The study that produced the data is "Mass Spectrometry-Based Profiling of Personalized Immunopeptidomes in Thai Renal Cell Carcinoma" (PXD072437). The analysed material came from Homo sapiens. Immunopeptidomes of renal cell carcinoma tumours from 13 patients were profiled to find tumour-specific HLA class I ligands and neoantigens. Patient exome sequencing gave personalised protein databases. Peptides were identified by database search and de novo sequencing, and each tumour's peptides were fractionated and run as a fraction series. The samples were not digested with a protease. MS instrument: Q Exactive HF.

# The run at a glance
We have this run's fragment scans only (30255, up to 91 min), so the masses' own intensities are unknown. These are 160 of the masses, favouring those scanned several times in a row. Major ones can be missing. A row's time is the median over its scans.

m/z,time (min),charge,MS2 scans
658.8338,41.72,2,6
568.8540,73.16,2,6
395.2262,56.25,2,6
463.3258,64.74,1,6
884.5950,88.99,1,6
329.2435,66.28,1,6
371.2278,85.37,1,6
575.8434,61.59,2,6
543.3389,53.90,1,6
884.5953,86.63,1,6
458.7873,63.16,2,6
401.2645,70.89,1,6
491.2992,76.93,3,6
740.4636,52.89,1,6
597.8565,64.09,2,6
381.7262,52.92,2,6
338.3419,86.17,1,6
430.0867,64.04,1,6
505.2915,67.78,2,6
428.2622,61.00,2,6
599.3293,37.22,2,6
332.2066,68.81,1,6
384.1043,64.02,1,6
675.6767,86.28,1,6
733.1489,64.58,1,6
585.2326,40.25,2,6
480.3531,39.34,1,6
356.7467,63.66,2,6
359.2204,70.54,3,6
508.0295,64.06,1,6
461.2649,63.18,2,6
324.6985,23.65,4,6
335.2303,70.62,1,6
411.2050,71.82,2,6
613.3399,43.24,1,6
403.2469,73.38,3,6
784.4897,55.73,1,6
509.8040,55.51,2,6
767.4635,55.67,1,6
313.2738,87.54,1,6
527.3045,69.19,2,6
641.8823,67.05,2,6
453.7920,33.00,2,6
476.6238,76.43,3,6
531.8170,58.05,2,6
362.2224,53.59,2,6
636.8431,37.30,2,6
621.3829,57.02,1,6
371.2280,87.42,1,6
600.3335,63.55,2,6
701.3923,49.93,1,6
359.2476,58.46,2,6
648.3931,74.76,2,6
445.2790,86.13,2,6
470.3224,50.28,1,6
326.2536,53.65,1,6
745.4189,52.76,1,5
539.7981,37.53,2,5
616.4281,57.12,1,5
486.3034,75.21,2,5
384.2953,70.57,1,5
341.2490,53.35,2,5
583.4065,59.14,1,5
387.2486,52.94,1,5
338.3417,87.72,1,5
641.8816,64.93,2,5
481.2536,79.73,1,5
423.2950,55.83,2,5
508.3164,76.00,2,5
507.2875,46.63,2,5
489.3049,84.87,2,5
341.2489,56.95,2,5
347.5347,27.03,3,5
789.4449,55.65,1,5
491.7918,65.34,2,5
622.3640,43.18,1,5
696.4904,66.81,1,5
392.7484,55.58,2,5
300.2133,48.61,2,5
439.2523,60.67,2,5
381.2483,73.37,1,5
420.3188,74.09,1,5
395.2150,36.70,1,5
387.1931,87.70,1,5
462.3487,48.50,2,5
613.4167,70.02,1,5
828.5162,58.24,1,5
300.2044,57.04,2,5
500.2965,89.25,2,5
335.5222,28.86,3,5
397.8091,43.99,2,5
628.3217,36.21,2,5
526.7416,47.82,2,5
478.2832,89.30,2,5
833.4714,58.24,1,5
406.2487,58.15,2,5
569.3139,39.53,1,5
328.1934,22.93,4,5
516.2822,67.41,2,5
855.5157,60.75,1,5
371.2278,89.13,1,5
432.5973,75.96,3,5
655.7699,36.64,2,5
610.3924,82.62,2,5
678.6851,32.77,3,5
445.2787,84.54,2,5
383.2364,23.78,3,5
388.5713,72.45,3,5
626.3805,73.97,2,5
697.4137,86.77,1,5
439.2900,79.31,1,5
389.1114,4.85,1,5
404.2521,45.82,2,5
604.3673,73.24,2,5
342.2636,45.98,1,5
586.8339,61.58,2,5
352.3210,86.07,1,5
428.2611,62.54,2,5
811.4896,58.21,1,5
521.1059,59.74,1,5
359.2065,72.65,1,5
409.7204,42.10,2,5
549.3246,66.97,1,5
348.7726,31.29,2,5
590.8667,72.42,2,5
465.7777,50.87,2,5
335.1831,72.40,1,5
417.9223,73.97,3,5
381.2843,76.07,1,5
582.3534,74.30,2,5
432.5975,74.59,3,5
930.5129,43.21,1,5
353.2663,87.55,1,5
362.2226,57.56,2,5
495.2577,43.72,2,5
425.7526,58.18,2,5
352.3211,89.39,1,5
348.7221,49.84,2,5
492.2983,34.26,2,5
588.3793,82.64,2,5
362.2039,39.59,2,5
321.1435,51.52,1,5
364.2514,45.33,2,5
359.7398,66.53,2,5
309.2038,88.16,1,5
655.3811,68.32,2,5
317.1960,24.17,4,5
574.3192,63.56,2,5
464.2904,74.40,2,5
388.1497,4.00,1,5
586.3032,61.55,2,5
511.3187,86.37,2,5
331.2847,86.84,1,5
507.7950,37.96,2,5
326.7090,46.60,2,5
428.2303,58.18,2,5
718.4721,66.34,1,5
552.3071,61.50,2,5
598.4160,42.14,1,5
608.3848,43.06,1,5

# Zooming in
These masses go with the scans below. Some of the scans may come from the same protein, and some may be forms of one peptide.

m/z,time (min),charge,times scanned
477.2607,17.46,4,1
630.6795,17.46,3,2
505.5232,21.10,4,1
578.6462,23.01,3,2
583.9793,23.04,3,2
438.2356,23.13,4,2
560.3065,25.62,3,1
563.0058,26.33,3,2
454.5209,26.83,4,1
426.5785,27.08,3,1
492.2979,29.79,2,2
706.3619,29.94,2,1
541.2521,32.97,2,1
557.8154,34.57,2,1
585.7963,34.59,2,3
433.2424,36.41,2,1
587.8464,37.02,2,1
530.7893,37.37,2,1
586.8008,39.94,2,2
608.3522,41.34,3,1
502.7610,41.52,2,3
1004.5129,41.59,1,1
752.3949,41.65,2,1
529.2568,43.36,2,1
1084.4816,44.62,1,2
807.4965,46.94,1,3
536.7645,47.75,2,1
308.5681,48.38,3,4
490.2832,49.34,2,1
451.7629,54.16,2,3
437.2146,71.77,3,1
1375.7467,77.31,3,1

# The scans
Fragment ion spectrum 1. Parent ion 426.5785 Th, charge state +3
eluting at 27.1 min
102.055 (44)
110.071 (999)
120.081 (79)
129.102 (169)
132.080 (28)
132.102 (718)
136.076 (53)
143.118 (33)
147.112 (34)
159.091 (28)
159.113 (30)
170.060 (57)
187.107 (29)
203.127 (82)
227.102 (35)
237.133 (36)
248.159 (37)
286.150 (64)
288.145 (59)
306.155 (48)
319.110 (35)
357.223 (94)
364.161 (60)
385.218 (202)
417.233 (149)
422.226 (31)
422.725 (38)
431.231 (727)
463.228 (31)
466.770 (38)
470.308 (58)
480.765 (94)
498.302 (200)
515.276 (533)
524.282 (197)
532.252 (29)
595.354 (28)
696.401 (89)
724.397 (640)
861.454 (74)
Sequences that fit: {"REVLPEHVSVL": "confident"}
Assignments:
- 110.071: H immonium
- 431.231: b7^2
- 132.102: y1
- 724.397: b6
- 515.276: b9-18^2
- 385.218: b3
- 498.302: b4
- 524.282: b9^2
- 357.223: a3
- 480.765: b8^2
- 696.401: a6
- 861.454: b7
- 286.150: b2
- 364.161: int(PEH)
- 470.308: a4
- 102.055: E immonium
- 237.133: int(HV)
- 227.102: int(PE)
- 422.226: b7-18^2
- 463.228: int(PEHV)
- 159.113: int(VS-28)
- 187.107: int(VS)
- 595.354: b5

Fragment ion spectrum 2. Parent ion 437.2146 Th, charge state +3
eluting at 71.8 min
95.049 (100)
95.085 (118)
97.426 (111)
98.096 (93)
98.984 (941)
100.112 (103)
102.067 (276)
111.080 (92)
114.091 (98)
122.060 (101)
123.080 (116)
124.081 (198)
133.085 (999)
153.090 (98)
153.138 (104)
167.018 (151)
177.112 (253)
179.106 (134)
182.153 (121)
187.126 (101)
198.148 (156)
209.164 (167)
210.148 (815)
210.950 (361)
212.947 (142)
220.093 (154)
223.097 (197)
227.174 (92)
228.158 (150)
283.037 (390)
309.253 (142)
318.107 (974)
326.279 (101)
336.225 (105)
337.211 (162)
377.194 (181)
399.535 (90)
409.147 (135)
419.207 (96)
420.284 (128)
Sequences that fit: no confident match

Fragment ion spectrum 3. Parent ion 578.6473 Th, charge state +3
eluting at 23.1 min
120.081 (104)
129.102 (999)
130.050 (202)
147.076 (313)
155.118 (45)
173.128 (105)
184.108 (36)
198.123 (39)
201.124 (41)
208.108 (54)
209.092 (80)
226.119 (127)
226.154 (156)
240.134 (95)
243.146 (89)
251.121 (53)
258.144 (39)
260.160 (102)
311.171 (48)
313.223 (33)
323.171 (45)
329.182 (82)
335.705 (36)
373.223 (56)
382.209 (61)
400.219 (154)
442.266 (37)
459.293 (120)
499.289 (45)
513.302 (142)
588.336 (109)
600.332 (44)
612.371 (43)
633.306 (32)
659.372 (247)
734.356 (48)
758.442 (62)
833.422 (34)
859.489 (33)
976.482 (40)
Sequences that fit: {"KNPKFMETVAEKALQ": "confident"}
Assignments:
- 147.076: y1
- 659.372: y6
- 130.050: y1-17
- 400.219: int(AEKA)
- 226.119: b2-17
- 459.293: y4
- 588.336: y5
- 120.081: F immonium
- 260.160: y2
- 243.146: b2
- 329.182: int(AEK)
- 758.442: y7
- 373.223: int(PKF)
- 311.171: int(AEK-18)
- 734.356: int(PKFMET)
- 323.171: b3-17
- 442.266: y4-17
- 859.489: y8
- 313.223: int(KAL)
- 633.306: int(PKFME)

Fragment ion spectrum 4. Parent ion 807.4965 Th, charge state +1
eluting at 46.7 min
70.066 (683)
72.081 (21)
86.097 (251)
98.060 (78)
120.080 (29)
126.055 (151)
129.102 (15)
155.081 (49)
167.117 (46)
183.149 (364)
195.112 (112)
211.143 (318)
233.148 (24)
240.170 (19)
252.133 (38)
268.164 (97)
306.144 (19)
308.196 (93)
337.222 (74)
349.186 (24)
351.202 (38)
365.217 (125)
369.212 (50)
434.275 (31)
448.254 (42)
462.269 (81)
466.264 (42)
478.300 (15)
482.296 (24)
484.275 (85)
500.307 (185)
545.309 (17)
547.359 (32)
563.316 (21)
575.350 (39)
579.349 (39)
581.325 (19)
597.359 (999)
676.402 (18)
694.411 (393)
Sequences that fit: {"LPPPGLTI": "leaning", "LPPGLPLT": "doubtful"}
Another sequence also explains some of the peaks.
Assignments, taking the likeliest candidate:
- 597.359: y6
- 70.066: P immonium
- 694.411: y7
- 183.149: a2
- 211.143: b2
- 86.097: L/I immonium
- 500.307: y5
- 365.217: int(PPGL)
- 195.112: int(PP)
- 268.164: int(PGL)
- 308.196: b3
- 462.269: b5
- 369.212: int(PGLT)
- 155.081: int(PG)
- 167.117: int(PP-28)
- 466.264: int(PPGLT)
- 579.349: y6-18
- 575.350: b6
- 252.133: int(PPG)
- 547.359: a6
- 434.275: a5
- 349.186: int(PPPG)
- 482.296: y5-18
- 233.148: y2
- 563.316: int(PPPGLT)
- 676.402: b7

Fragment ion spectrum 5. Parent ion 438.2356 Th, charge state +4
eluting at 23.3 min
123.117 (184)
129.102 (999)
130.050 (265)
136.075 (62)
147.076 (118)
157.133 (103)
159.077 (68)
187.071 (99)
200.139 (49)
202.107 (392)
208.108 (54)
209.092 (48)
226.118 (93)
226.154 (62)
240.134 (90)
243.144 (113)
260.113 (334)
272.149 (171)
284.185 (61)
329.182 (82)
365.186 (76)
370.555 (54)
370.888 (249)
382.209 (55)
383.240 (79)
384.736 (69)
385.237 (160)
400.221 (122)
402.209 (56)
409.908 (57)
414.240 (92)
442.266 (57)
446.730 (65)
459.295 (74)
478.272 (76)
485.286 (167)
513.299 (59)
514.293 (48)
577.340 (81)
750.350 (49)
Against scan 3, the neutral mass is about 15.99 Da heavier. Recurring here: that scan's b2, y1 and y4.
Sequences that fit: {"KNPKFM(+15.99)ETVAEKALQ": "tentative"}
Assignments:
- 130.050: y1-17
- 147.076: y1
- 243.144: b2
- 226.118: b2-17
- 459.295: y4
- 442.266: y4-17

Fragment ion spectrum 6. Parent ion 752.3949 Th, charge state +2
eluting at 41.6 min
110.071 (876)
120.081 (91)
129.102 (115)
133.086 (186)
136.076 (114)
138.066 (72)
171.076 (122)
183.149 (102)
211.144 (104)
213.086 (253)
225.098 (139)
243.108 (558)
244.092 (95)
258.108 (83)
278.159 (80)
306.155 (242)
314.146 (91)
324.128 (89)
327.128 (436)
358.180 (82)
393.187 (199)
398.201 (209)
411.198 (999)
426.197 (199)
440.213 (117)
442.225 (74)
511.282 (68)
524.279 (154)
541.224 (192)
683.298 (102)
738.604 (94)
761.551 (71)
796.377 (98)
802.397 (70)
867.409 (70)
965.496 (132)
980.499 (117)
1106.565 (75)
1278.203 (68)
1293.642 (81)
Sequences that fit: {"IPDNVDAALALPAHS": "confident"}
Assignments:
- 411.198: y4
- 110.071: H immonium
- 243.108: y2
- 327.128: int(PDN)
- 213.086: int(PD)
- 306.155: int(PAH)
- 426.197: int(PDNV)
- 393.187: y4-18
- 541.224: int(PDNVD)
- 524.279: y5
- 225.098: y2-18
- 965.496: y10
- 440.213: b4
- 980.499: b10
- 211.144: b2
- 183.149: a2
- 796.377: b8
- 314.146: y3
- 258.108: int(DAA)
- 1293.642: y13

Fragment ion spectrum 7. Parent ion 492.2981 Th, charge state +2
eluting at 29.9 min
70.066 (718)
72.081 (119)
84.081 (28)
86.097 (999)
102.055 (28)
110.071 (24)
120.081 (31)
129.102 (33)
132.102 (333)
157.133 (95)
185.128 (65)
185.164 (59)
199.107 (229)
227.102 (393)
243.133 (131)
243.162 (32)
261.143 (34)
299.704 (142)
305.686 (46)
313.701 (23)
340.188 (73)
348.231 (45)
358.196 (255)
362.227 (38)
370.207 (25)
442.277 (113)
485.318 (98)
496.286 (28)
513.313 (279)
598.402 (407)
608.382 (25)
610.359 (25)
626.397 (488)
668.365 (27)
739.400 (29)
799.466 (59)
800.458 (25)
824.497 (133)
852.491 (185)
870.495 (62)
Sequences that fit: {"LATRALPEL": "tentative", "LATRAIPEL": "tentative"}
Leucine and isoleucine cannot be told apart here.
Assignments, taking the likeliest candidate:
- 86.097: L/I immonium
- 70.066: P immonium
- 626.397: b6
- 598.402: a6
- 227.102: int(PE)
- 132.102: y1
- 513.313: b5
- 358.196: y3
- 199.107: int(PE-28)
- 852.491: b8
- 824.497: a8
- 243.133: y2-18
- 442.277: b4
- 485.318: a5
- 157.133: a2
- 340.188: y3-18
- 185.128: b2
- 870.495: y8
- 799.466: y7
- 362.227: b7^2
- 261.143: y2
- 102.055: E immonium
- 496.286: b5-17
- 608.382: b6-18
- 313.701: b6^2

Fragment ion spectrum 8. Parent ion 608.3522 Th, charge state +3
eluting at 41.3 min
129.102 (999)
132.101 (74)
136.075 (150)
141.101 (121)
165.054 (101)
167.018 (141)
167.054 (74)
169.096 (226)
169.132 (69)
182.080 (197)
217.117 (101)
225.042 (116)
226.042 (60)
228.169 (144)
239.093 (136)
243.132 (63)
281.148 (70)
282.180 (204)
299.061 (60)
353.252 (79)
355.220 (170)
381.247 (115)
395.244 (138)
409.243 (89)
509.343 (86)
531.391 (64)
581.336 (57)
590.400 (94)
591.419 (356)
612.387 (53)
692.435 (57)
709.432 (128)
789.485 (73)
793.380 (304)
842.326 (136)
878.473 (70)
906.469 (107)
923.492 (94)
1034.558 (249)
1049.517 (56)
Sequences that fit: {"(-17.03)-QDVPVRDLKPAIVKVY": "fairly confident"}
Assignments:
- 793.380: b7
- 1034.558: b9
- 282.180: int(PAI)
- 182.080: y1
- 136.075: Y immonium
- 395.244: y7^2
- 709.432: int(PVRDLK)
- 381.247: int(PAIV)
- 906.469: b8
- 409.243: y3
- 509.343: int(PAIVK)
- 789.485: y7
- 281.148: y2
- 878.473: a8
- 692.435: y6
- 581.336: int(PVRDL)

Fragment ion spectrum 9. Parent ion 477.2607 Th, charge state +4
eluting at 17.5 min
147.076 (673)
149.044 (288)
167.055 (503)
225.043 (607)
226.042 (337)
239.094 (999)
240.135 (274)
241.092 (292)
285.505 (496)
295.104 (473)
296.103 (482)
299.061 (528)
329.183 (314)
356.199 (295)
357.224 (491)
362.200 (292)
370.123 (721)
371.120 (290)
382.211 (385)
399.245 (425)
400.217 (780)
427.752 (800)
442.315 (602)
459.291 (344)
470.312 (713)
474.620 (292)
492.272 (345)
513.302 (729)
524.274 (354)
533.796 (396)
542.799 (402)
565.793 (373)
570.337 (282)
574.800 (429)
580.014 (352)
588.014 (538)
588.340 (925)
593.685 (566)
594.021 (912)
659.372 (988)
Compared with scan 3, the neutral mass is about 172.09 Da heavier. Shared peaks include that scan's y1, y4, y5 and y6.
Sequences that fit: {"RKNPKFM(+15.99)ETVAEKALQ": "fairly confident"}
Assignments:
- 659.372: y6
- 588.340: y5
- 400.217: int(AEKA)
- 147.076: y1
- 574.800: b9^2
- 399.245: b3
- 565.793: b9-18^2
- 524.274: b8^2
- 459.291: y4
- 329.183: int(AEK)

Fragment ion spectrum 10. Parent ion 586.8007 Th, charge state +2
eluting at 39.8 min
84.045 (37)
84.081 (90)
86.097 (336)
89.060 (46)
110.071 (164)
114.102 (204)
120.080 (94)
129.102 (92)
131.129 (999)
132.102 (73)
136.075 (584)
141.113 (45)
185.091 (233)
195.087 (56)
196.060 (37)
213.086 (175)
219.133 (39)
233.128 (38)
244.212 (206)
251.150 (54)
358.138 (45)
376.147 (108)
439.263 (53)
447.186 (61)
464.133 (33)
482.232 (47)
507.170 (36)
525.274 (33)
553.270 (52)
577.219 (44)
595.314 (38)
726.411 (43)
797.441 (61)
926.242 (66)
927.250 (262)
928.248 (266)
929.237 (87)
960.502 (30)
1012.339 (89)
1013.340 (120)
Sequences that fit: {"DPYATSVGHLI": "confident"}
Assignments:
- 136.075: Y immonium
- 86.097: L/I immonium
- 185.091: a2
- 213.086: b2
- 110.071: H immonium
- 376.147: b3
- 132.102: y1
- 797.441: y8
- 447.186: b4
- 439.263: y4
- 358.138: b3-18
- 726.411: y7
- 960.502: y9

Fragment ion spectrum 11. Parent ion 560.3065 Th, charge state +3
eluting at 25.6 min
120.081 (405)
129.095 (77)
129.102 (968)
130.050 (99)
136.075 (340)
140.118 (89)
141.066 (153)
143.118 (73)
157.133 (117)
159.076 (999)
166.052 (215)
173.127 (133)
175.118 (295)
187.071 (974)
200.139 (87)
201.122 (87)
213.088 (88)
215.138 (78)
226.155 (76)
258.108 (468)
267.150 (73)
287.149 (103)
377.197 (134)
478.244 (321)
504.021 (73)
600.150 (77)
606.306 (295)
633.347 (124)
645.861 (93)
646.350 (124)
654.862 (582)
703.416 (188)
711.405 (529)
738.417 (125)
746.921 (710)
Sequences that fit: {"DAAIFRTLGKQTAMR": "confident"}
Assignments:
- 159.076: a2
- 187.071: b2
- 746.921: y13^2
- 654.862: y11^2
- 711.405: y12^2
- 258.108: b3
- 120.081: F immonium
- 478.244: y4
- 175.118: y1
- 606.306: y5
- 377.197: y3
- 738.417: y13-17^2
- 646.350: y11-17^2
- 645.861: y11-18^2
- 215.138: int(TL)

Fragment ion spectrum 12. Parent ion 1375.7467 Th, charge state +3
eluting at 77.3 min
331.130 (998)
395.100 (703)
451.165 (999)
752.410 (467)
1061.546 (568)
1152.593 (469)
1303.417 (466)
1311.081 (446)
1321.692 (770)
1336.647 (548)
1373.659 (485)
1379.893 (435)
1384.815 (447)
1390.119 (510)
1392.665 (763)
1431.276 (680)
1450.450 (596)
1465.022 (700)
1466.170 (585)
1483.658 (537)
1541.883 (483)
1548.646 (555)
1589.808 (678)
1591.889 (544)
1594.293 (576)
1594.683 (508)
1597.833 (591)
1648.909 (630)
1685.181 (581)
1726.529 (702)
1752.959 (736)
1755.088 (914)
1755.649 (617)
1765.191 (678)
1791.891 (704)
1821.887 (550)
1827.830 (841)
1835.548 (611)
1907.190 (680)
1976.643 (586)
Sequences that fit: unknown

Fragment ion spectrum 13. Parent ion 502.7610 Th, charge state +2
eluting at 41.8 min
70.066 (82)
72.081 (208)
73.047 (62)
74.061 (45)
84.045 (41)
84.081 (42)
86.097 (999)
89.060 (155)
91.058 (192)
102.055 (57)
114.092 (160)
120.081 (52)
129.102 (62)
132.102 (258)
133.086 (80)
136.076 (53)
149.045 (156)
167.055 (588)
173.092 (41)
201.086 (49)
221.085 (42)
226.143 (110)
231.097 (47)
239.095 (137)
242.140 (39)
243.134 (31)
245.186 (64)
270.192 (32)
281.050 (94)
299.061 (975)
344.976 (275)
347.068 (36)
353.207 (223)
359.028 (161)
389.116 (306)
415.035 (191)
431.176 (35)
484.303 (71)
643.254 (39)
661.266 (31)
Sequences that fit: {"TETAEEVLL": "confident"}
Assignments:
- 86.097: L/I immonium
- 132.102: y1
- 72.081: V immonium
- 114.092: y1-18
- 245.186: y2
- 102.055: E immonium
- 231.097: b2
- 74.061: a1
- 84.045: E-18 immonium
- 643.254: b6-18
- 431.176: int(ETAE)
- 661.266: b6

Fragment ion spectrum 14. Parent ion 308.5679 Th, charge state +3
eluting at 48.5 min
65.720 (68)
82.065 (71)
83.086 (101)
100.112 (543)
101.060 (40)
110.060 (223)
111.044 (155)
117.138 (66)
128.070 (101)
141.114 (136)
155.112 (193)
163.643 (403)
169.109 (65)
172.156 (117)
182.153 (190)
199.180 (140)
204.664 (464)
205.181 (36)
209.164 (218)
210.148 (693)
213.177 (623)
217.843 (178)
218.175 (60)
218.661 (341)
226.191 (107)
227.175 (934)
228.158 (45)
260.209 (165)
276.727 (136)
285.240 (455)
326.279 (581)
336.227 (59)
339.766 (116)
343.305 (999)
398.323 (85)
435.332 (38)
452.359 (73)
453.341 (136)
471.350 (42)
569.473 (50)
Sequences that fit: {"LLLLLLLL": "doubtful", "IILLLLLI": "doubtful", "ILLLLLII": "doubtful"}
Leucine and isoleucine cannot be told apart here.
Assignments, taking the likeliest candidate:
- 227.175: b2
- 209.164: b2-18
- 199.180: a2
- 453.341: b4
- 471.350: y4
- 435.332: b4-18

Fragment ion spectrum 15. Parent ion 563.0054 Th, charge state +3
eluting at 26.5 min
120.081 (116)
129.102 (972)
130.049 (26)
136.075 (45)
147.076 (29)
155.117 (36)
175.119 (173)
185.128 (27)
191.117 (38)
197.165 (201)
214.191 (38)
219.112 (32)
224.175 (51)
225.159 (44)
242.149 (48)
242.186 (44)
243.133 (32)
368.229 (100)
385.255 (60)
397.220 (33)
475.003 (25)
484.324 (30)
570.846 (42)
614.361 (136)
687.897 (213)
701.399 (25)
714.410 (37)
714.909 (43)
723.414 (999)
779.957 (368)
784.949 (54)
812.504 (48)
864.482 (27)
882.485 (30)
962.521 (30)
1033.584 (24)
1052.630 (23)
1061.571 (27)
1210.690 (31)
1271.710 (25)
Sequences that fit: {"KIAFSATRTINVPLR": "confident"}
Assignments:
- 723.414: y13^2
- 779.957: y14^2
- 687.897: y12^2
- 175.119: y1
- 614.361: y11^2
- 120.081: F immonium
- 368.229: y3-17
- 385.255: y3
- 224.175: b2-18
- 812.504: y7
- 242.186: b2
- 225.159: b2-17
- 714.909: y13-18^2 M+1
- 570.846: y10^2
- 191.117: int(AF-28)
- 214.191: a2
- 714.410: y13-18^2
- 219.112: int(AF)
- 1210.690: y11-17
- 484.324: y4
- 185.128: int(IA)
- 701.399: b7-18
- 1052.630: y9-17

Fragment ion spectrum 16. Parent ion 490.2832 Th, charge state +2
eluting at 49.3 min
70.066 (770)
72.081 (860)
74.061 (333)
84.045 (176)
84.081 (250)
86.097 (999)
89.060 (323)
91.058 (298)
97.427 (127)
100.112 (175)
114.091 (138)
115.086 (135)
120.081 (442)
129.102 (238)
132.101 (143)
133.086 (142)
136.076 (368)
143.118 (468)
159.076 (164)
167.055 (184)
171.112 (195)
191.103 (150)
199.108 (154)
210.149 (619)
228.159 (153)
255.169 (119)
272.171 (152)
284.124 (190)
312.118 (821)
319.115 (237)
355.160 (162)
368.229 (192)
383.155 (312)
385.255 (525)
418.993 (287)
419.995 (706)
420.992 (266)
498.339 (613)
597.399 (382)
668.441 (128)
Sequences that fit: {"(-17.03)-QEAAVIPRL": "confident"}
Assignments:
- 86.097: L/I immonium
- 72.081: V immonium
- 312.118: b3
- 70.066: P immonium
- 498.339: y4
- 385.255: y3
- 143.118: int(AV-28)
- 383.155: b4
- 171.112: int(AV)
- 368.229: y3-17
- 284.124: a3
- 84.045: a1
- 355.160: a4
- 132.101: y1
- 114.091: y1-18
- 668.441: y6

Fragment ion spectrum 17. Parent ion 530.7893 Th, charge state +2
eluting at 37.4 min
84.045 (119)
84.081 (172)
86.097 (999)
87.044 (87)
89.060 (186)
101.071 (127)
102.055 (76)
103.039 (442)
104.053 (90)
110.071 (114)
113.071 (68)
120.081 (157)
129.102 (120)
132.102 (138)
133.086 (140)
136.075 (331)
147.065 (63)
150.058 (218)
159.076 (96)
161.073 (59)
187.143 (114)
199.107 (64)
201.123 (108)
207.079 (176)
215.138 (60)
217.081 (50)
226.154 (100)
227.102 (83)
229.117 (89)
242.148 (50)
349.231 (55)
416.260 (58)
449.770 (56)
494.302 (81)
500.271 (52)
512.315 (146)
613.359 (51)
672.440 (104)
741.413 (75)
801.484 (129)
Sequences that fit: {"KELELQIGM": "confident"}
Assignments:
- 86.097: L/I immonium
- 150.058: y1
- 207.079: y2
- 84.081: K-17 immonium
- 101.071: Q immonium
- 84.045: E-18 immonium
- 104.053: M immonium
- 102.055: E immonium
- 741.413: b6
- 500.271: b4
- 613.359: b5

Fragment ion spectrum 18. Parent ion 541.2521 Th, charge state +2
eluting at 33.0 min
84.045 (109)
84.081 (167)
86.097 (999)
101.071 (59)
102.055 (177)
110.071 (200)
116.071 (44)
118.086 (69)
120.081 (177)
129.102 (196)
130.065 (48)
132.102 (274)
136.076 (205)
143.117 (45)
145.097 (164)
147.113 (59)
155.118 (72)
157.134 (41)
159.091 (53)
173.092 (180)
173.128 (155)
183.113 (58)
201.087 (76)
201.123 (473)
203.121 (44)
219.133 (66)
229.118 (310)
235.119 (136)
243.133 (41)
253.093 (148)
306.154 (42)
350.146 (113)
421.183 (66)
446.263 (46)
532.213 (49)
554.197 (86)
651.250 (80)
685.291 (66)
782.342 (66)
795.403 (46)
Sequences that fit: {"VEAPHDWDL": "confident"}
Assignments:
- 86.097: L/I immonium
- 201.123: a2
- 229.118: b2
- 132.102: y1
- 110.071: H immonium
- 173.092: int(EA-28)
- 102.055: E immonium
- 253.093: int(HD)
- 235.119: int(PH)
- 350.146: int(PHD)
- 84.045: E-18 immonium
- 554.197: int(HDWD)
- 651.250: int(PHDWD)
- 201.087: int(EA)
- 421.183: int(APHD)
- 685.291: y5
- 782.342: y6
- 159.091: W immonium
- 306.154: int(APH)

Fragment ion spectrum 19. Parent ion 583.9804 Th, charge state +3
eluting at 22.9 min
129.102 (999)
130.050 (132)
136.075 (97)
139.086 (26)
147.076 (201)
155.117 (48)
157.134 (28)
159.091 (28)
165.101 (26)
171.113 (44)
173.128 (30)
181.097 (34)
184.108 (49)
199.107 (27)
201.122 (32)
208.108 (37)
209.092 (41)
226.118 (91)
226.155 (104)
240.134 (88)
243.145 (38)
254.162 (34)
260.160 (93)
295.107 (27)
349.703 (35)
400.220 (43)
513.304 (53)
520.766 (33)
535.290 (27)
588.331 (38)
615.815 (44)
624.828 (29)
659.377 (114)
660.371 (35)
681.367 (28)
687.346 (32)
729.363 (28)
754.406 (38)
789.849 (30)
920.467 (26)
Relative to scan 3, the neutral mass is about 16.00 Da heavier. The peaks in common include that scan's b2, y1, y2, y5 and y6.
Sequences that fit: {"KNPKFM(+15.99)ETVAEKALQ": "fairly confident"}
Assignments:
- 147.076: y1
- 130.050: y1-17
- 659.377: y6
- 260.160: y2
- 226.118: b2-17
- 400.220: int(AEKA)
- 588.331: y5
- 243.145: b2
- 754.406: y13^2

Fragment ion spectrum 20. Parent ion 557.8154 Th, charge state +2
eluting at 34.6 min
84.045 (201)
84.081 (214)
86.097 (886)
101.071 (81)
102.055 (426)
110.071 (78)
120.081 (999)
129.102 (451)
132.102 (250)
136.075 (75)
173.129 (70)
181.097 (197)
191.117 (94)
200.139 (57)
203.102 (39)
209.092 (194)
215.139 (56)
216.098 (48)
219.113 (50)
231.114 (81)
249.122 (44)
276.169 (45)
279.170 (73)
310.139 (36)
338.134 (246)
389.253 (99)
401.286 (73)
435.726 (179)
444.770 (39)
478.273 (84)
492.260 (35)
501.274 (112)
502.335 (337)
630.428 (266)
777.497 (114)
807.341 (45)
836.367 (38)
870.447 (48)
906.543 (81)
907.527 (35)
Sequences that fit: {"(-17.03)-QPEFKTRII": "confident"}
Assignments:
- 120.081: F immonium
- 86.097: L/I immonium
- 102.055: E immonium
- 502.335: y4
- 630.428: y5
- 132.102: y1
- 338.134: b3
- 84.081: K-17 immonium
- 84.045: a1
- 181.097: a2
- 209.092: b2
- 435.726: b7^2
- 777.497: y6
- 389.253: y6^2
- 906.543: y7
- 101.071: Q immonium
- 401.286: y3
- 870.447: b7
- 276.169: int(FK)
- 444.770: y7-18^2
- 310.139: a3

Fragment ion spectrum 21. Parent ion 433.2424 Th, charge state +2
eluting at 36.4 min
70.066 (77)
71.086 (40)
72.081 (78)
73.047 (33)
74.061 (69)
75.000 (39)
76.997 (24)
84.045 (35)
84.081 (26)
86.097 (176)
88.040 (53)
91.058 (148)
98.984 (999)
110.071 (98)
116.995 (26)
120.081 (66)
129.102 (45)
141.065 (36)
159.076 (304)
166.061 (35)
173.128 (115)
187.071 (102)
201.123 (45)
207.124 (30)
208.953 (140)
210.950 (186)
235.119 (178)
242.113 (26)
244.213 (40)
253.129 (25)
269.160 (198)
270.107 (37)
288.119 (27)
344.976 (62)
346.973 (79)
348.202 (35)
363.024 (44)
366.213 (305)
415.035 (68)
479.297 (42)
Sequences that fit: {"DATVIPHL": "fairly confident"}
Assignments:
- 366.213: y3
- 159.076: a2
- 269.160: y2
- 86.097: L/I immonium
- 187.071: b2
- 110.071: H immonium
- 72.081: V immonium
- 70.066: P immonium
- 74.061: T immonium
- 88.040: a1
- 479.297: y4
- 270.107: b3-18
- 348.202: y3-18
- 288.119: b3

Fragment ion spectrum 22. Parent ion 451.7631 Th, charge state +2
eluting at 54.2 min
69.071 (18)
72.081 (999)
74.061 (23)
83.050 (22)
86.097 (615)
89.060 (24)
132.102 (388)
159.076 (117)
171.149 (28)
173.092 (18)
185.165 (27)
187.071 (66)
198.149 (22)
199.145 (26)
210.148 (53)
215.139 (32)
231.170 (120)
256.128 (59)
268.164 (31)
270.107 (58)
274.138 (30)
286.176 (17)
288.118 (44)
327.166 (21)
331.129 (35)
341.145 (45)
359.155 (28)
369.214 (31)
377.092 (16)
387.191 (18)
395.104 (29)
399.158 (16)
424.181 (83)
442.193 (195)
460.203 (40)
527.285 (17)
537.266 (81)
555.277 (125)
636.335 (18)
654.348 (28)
Sequences that fit: {"DATATIVVI": "confident"}
Assignments:
- 72.081: V immonium
- 86.097: L/I immonium
- 132.102: y1
- 442.193: b5-18
- 555.277: b6-18
- 231.170: y2
- 159.076: a2
- 187.071: b2
- 256.128: int(TAT-18)
- 270.107: b3-18
- 341.145: b4-18
- 288.118: b3
- 460.203: b5
- 215.139: int(TI)
- 268.164: int(ATI-18)
- 274.138: int(TAT)
- 171.149: int(VV-28)
- 359.155: b4
- 654.348: b7-18
- 199.145: int(VV)
- 74.061: T immonium
- 173.092: int(AT)
- 286.176: int(ATI)

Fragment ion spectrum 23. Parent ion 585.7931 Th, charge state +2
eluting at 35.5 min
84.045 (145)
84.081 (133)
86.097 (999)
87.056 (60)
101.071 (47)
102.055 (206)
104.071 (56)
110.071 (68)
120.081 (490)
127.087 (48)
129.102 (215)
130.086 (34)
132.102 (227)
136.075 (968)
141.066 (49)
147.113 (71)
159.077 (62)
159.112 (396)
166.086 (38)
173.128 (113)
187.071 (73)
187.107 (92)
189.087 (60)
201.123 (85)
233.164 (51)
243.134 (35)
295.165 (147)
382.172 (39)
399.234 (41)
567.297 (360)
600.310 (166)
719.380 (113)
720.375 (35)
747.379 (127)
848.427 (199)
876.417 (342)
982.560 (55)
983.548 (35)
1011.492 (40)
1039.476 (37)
Sequences that fit: {"REISNFEYL": "confident"}
Assignments:
- 86.097: L/I immonium
- 136.075: Y immonium
- 120.081: F immonium
- 876.417: b7
- 132.102: y1
- 102.055: E immonium
- 848.427: a7
- 600.310: b5
- 295.165: y2
- 84.045: E-18 immonium
- 747.379: b6
- 719.380: a6
- 173.128: int(IS-28)
- 201.123: int(IS)
- 87.056: N immonium
- 399.234: b3
- 1011.492: a8
- 1039.476: b8
- 243.134: int(EI)

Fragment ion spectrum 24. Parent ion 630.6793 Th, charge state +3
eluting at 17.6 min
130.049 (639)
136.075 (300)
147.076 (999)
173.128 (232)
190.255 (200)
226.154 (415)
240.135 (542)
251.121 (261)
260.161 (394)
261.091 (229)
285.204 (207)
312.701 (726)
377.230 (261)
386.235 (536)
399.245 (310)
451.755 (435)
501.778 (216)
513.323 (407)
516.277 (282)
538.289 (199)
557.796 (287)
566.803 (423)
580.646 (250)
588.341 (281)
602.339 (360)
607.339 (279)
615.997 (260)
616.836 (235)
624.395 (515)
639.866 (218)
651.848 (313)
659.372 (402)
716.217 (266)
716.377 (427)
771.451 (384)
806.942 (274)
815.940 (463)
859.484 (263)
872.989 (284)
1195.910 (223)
Against scan 9, this peptide measures about 16.00 Da lighter. Shared peaks include scan 9's b3, y1, y5 and y6. Shifted by that mass, divided by the ion's charge: scan 9's b8^2 to 516.277, b9^2 to 566.803.
Sequences that fit: {"RKNPKFMETVAEKALQ": "confident"}
Assignments:
- 147.076: y1
- 312.701: b5^2
- 130.049: y1-17
- 386.235: b6^2
- 624.395: b5
- 815.940: b14^2
- 451.755: b7^2
- 716.377: b12^2
- 566.803: b9^2
- 226.154: int(PK)
- 659.372: y6
- 260.161: y2
- 651.848: b11^2
- 399.245: b3
- 557.796: b9-18^2
- 516.277: b8^2
- 588.341: y5
- 806.942: b14-18^2
- 859.484: y8
- 377.230: b6-18^2
- 261.091: int(ME)
- 285.204: b2

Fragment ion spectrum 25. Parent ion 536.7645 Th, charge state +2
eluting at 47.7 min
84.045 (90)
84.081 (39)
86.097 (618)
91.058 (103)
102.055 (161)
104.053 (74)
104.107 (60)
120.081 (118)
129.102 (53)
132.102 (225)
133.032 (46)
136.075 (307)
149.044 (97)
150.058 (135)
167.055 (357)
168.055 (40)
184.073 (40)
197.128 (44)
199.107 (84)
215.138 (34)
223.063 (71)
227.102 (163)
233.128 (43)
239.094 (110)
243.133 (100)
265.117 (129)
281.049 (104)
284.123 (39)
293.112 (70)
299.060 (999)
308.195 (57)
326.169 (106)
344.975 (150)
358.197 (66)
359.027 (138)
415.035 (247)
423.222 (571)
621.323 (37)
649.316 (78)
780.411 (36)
Sequences that fit: {"YEPPLDPEL": "fairly confident"}
Assignments:
- 86.097: L/I immonium
- 423.222: int(PPLD)
- 136.075: Y immonium
- 132.102: y1
- 102.055: E immonium
- 265.117: a2
- 326.169: int(PLD)
- 243.133: y2-18
- 84.045: E-18 immonium
- 649.316: int(PPLDPE)
- 293.112: b2
- 358.197: y3
- 308.195: int(PPL)
- 780.411: y7

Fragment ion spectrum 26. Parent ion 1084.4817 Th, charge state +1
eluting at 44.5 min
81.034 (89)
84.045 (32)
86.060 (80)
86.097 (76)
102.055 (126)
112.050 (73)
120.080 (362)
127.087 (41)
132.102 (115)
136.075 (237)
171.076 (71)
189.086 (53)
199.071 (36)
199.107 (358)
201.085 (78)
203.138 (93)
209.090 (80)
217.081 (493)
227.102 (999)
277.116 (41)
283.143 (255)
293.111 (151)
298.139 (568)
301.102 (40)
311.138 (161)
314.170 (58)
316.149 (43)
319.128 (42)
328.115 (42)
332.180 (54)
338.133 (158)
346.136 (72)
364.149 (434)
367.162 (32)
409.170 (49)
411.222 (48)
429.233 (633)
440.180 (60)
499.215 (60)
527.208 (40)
Sequences that fit: {"SEFYEPEAL": "confident"}
Assignments:
- 227.102: int(EP)
- 429.233: y4
- 298.139: int(PEA)
- 217.081: b2
- 364.149: b3
- 120.080: F immonium
- 199.107: int(EP-28)
- 283.143: int(FY-28)
- 136.075: Y immonium
- 311.138: int(FY)
- 293.111: int(YE)
- 102.055: E immonium
- 132.102: y1
- 203.138: y2
- 209.090: int(EP-18)
- 201.085: int(EA)
- 86.097: L/I immonium
- 440.180: int(EFY)
- 499.215: a4
- 314.170: y3-18
- 332.180: y3
- 189.086: a2
- 411.222: y4-18
- 277.116: int(EF)
- 527.208: b4
- 84.045: E-18 immonium

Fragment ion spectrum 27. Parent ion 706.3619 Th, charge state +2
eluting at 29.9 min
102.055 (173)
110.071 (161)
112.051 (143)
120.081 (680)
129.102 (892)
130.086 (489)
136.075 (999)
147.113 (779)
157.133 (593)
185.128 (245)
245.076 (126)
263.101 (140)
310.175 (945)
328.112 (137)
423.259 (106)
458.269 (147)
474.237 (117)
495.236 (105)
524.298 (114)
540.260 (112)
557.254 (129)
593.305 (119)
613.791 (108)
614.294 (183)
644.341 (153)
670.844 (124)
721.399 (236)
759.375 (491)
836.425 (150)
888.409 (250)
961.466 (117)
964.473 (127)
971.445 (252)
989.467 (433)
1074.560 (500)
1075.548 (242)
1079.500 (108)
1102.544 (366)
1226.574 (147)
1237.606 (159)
Sequences that fit: {"RTSIWDETLYK": "confident"}
Assignments:
- 136.075: Y immonium
- 310.175: y2
- 129.102: y1-18
- 147.113: y1
- 1074.560: a9
- 759.375: b6
- 130.086: y1-17
- 989.467: b8
- 1102.544: b9
- 971.445: b8-18
- 888.409: b7
- 102.055: E immonium
- 1237.606: y10-18
- 644.341: b5
- 458.269: b4
- 245.076: int(DE)
- 961.466: a8
- 524.298: y4
- 423.259: y3
- 495.236: b8^2

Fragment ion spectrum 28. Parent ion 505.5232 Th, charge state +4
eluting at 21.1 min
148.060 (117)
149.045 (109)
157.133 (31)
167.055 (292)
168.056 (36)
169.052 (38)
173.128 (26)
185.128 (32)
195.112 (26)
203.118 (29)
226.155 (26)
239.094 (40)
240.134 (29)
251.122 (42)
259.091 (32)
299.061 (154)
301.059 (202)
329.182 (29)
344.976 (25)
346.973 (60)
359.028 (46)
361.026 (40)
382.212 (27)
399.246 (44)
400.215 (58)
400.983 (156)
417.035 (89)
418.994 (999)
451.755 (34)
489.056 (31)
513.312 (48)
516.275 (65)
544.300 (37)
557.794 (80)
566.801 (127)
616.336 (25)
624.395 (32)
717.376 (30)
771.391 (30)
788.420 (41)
Against scan 24, the neutral mass is about 129.05 Da heavier. Recurring here: that scan's b3, b5, b7^2, b8^2 and b9^2. Moved by the same mass: that scan's y5 to 717.376 (y6 here), y6 to 788.420 (y7 here).
Sequences that fit: {"RKNPKFMETVAEKALQE": "confident"}
Assignments:
- 566.801: b9^2
- 148.060: y1
- 557.794: b9-18^2
- 516.275: b8^2
- 399.246: b3
- 788.420: y7
- 544.300: b14^3
- 451.755: b7^2
- 259.091: y2-17
- 624.395: b5
- 717.376: y6
- 771.391: y7-17
- 329.182: int(AEK)
- 616.336: b10^2

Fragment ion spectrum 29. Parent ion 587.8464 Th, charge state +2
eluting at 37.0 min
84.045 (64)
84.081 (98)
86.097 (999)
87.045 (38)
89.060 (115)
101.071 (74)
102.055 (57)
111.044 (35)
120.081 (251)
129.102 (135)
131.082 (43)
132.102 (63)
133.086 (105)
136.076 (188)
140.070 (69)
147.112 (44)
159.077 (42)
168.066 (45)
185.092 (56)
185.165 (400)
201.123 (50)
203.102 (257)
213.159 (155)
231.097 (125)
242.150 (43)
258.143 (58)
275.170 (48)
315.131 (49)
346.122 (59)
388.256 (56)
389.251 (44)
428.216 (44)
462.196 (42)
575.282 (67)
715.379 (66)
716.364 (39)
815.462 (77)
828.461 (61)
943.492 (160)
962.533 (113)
Sequences that fit: {"IVFGEQLIQK": "confident"}
Assignments:
- 86.097: L/I immonium
- 185.165: a2
- 120.081: F immonium
- 213.159: b2
- 129.102: y1-18
- 962.533: y8
- 84.081: K-17 immonium
- 815.462: y7
- 101.071: Q immonium
- 84.045: E-18 immonium
- 258.143: y2-17
- 102.055: E immonium
- 388.256: y3
- 315.131: int(GEQ)
- 275.170: y2
- 147.112: y1
- 428.216: int(GEQL)
- 242.150: int(QL)
- 462.196: int(FGEQ)

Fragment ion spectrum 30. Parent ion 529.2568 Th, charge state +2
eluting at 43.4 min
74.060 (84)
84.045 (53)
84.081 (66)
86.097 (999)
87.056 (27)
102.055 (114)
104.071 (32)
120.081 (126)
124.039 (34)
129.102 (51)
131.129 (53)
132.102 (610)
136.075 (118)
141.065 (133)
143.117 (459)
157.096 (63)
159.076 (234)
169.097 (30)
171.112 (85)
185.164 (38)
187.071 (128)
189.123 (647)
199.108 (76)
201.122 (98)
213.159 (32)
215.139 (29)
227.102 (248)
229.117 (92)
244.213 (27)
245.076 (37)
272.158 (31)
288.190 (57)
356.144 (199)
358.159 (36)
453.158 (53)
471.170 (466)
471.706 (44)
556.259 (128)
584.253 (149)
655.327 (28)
Sequences that fit: {"GEPEEDIVGL": "fairly confident"}
Assignments:
- 86.097: L/I immonium
- 189.123: y2
- 132.102: y1
- 471.170: int(PEED)
- 227.102: int(EP)
- 159.076: a2
- 356.144: int(EPE)
- 584.253: int(PEEDI)
- 187.071: b2
- 102.055: E immonium
- 201.122: int(DI-28)
- 229.117: int(DI)
- 171.112: y2-18
- 199.108: int(EP-28)
- 157.096: int(VG)
- 288.190: y3
- 84.045: E-18 immonium
- 129.102: int(VG-28)
- 185.164: int(IV-28)
- 245.076: int(ED)
- 358.159: int(EDI)
- 213.159: int(IV)

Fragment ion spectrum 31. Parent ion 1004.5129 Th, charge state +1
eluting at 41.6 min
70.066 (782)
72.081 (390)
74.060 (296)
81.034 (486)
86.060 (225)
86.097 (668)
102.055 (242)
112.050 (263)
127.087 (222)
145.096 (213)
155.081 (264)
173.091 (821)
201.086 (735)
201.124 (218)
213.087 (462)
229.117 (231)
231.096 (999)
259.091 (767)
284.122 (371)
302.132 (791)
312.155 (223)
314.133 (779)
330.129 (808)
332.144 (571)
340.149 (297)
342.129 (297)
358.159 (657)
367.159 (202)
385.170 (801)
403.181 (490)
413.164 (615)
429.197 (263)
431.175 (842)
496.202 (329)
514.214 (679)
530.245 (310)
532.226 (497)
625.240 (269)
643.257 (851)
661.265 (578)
Sequences that fit: {"TETAEEVLL": "confident"}
Assignments:
- 231.096: b2
- 643.257: b6-18
- 431.175: int(ETAE)
- 330.129: int(AEE)
- 385.170: b4-18
- 302.132: int(ETA)
- 514.214: b5-18
- 86.097: L/I immonium
- 358.159: int(EEV)
- 661.265: b6
- 332.144: b3
- 532.226: b5
- 403.181: b4
- 72.081: V immonium
- 284.122: int(ETA-18)
- 340.149: int(EEV-18)
- 74.060: a1
- 429.197: int(AEEV)
- 102.055: E immonium

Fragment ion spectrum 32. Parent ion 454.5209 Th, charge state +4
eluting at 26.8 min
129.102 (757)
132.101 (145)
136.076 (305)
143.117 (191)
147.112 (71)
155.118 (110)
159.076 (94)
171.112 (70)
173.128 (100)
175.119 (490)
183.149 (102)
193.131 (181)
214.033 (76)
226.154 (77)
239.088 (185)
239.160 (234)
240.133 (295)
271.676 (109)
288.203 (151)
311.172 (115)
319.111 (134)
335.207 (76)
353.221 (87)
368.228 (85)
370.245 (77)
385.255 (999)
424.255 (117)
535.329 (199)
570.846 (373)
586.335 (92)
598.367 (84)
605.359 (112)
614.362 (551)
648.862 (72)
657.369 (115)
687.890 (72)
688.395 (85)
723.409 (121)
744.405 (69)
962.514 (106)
Relative to scan 15, the neutral mass is about 128.06 Da heavier. Shared peaks include scan 15's y1, y3, y10^2, y11^2, y12^2 and y13^2. Shifted by that mass: scan 15's b2 to 370.245 (b3 here).
Sequences that fit: {"QKIAFSATRTINVPLR": "confident"}
Assignments:
- 385.255: y3
- 614.362: y11^2
- 175.119: y1
- 570.846: y10^2
- 240.133: b2-17
- 535.329: y9^2
- 193.131: y3^2
- 288.203: y2
- 723.409: y13^2
- 424.255: b4-17
- 311.172: int(NVP)
- 657.369: b6-18
- 605.359: y11-18^2
- 159.076: int(SA)
- 353.221: b3-17
- 368.228: y3-17
- 688.395: y12^2 M+1
- 598.367: y5
- 370.245: b3
- 687.890: y12^2

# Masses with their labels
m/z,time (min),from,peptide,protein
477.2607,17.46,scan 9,RKNPKFM(+15.99)ETVAEKALQ,CLU
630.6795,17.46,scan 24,RKNPKFMETVAEKALQ,CLU
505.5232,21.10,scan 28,RKNPKFMETVAEKALQE,CLU
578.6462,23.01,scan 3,KNPKFMETVAEKALQ,CLU
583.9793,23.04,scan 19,KNPKFM(+15.99)ETVAEKALQ,CLU
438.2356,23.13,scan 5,KNPKFM(+15.99)ETVAEKALQ (uncertain),"CLU, if the peptide is right"
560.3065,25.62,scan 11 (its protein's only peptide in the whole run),DAAIFRTLGKQTAMR,SEMA3F (rests on one peptide)
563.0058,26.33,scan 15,KIAFSATRTINVPLR,C1QB
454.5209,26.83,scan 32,QKIAFSATRTINVPLR,C1QB
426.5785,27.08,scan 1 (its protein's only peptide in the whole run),REVLPEHVSVL,EPM2AIP1 (rests on one peptide)
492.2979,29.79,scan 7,LATRALPEL (I or L uncertain),JUP (or a close relative)
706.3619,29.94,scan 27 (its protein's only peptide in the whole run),RTSIWDETLYK,RRAGA (or a close relative) (rests on one peptide)
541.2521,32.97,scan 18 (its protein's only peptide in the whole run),VEAPHDWDL,BMS1 (rests on one peptide)
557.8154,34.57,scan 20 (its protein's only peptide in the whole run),(-17.03)-QPEFKTRII,RIGI (rests on one peptide)
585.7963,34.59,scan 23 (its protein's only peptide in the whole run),REISNFEYL,NBEAL2 (or a close relative) (rests on one peptide)
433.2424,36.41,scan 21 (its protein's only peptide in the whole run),DATVIPHL,ARMC8 (rests on one peptide)
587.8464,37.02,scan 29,IVFGEQLIQK,SYNE2
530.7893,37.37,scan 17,KELELQIGM,RUFY1
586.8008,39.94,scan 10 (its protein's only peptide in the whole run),DPYATSVGHLI,TOM1L1 (rests on one peptide)
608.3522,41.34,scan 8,(-17.03)-QDVPVRDLKPAIVKVY,A2M
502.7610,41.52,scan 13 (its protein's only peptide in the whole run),TETAEEVLL,RIPOR1 (rests on one peptide)
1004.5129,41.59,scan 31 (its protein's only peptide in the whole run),TETAEEVLL,RIPOR1 (rests on one peptide)
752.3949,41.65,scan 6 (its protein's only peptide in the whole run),IPDNVDAALALPAHS,VTN (rests on one peptide)
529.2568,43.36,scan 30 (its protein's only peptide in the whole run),GEPEEDIVGL,NUP155 (rests on one peptide)
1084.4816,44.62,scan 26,SEFYEPEAL,RUFY1
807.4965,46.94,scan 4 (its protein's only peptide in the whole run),LPPPGLTI (uncertain),"MITF, if the peptide is right (rests on one peptide)"
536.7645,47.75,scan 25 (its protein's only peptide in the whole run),YEPPLDPEL,PHF10 (rests on one peptide)
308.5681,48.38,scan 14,LLLLLLLL (only a guess),"SYNE2 (or a close relative), if the peptide is right"
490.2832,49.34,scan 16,(-17.03)-QEAAVIPRL,JUP
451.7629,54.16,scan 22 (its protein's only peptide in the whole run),DATATIVVI,SMARCA1 (rests on one peptide)
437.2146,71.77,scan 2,unlabelled,-
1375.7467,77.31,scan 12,unlabelled,-

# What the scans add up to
- Scans 3, 9, 19, 24 and 28: 3 peptides of Clusterin (CLU, P10909). These scans cover residues 425-441 of its 449 residues. Scan 5 may belong here too.
- Scans 7 and 16: 2 peptides of Junction plakoglobin (JUP, P14923). These scans cover residues 139-147 and 519-527 of its 745 residues. 1 of the peptides could also come from a close relative.
- Scans 15 and 32: 2 peptides of Complement C1q subcomponent subunit B (C1QB, P02746). These scans cover residues 120-135 of its 253 residues.
- Scans 17 and 26: 2 peptides of RUN and FYVE domain-containing protein 1 (RUFY1, Q96T51). These scans cover residues 235-243 and 419-427 of its 708 residues.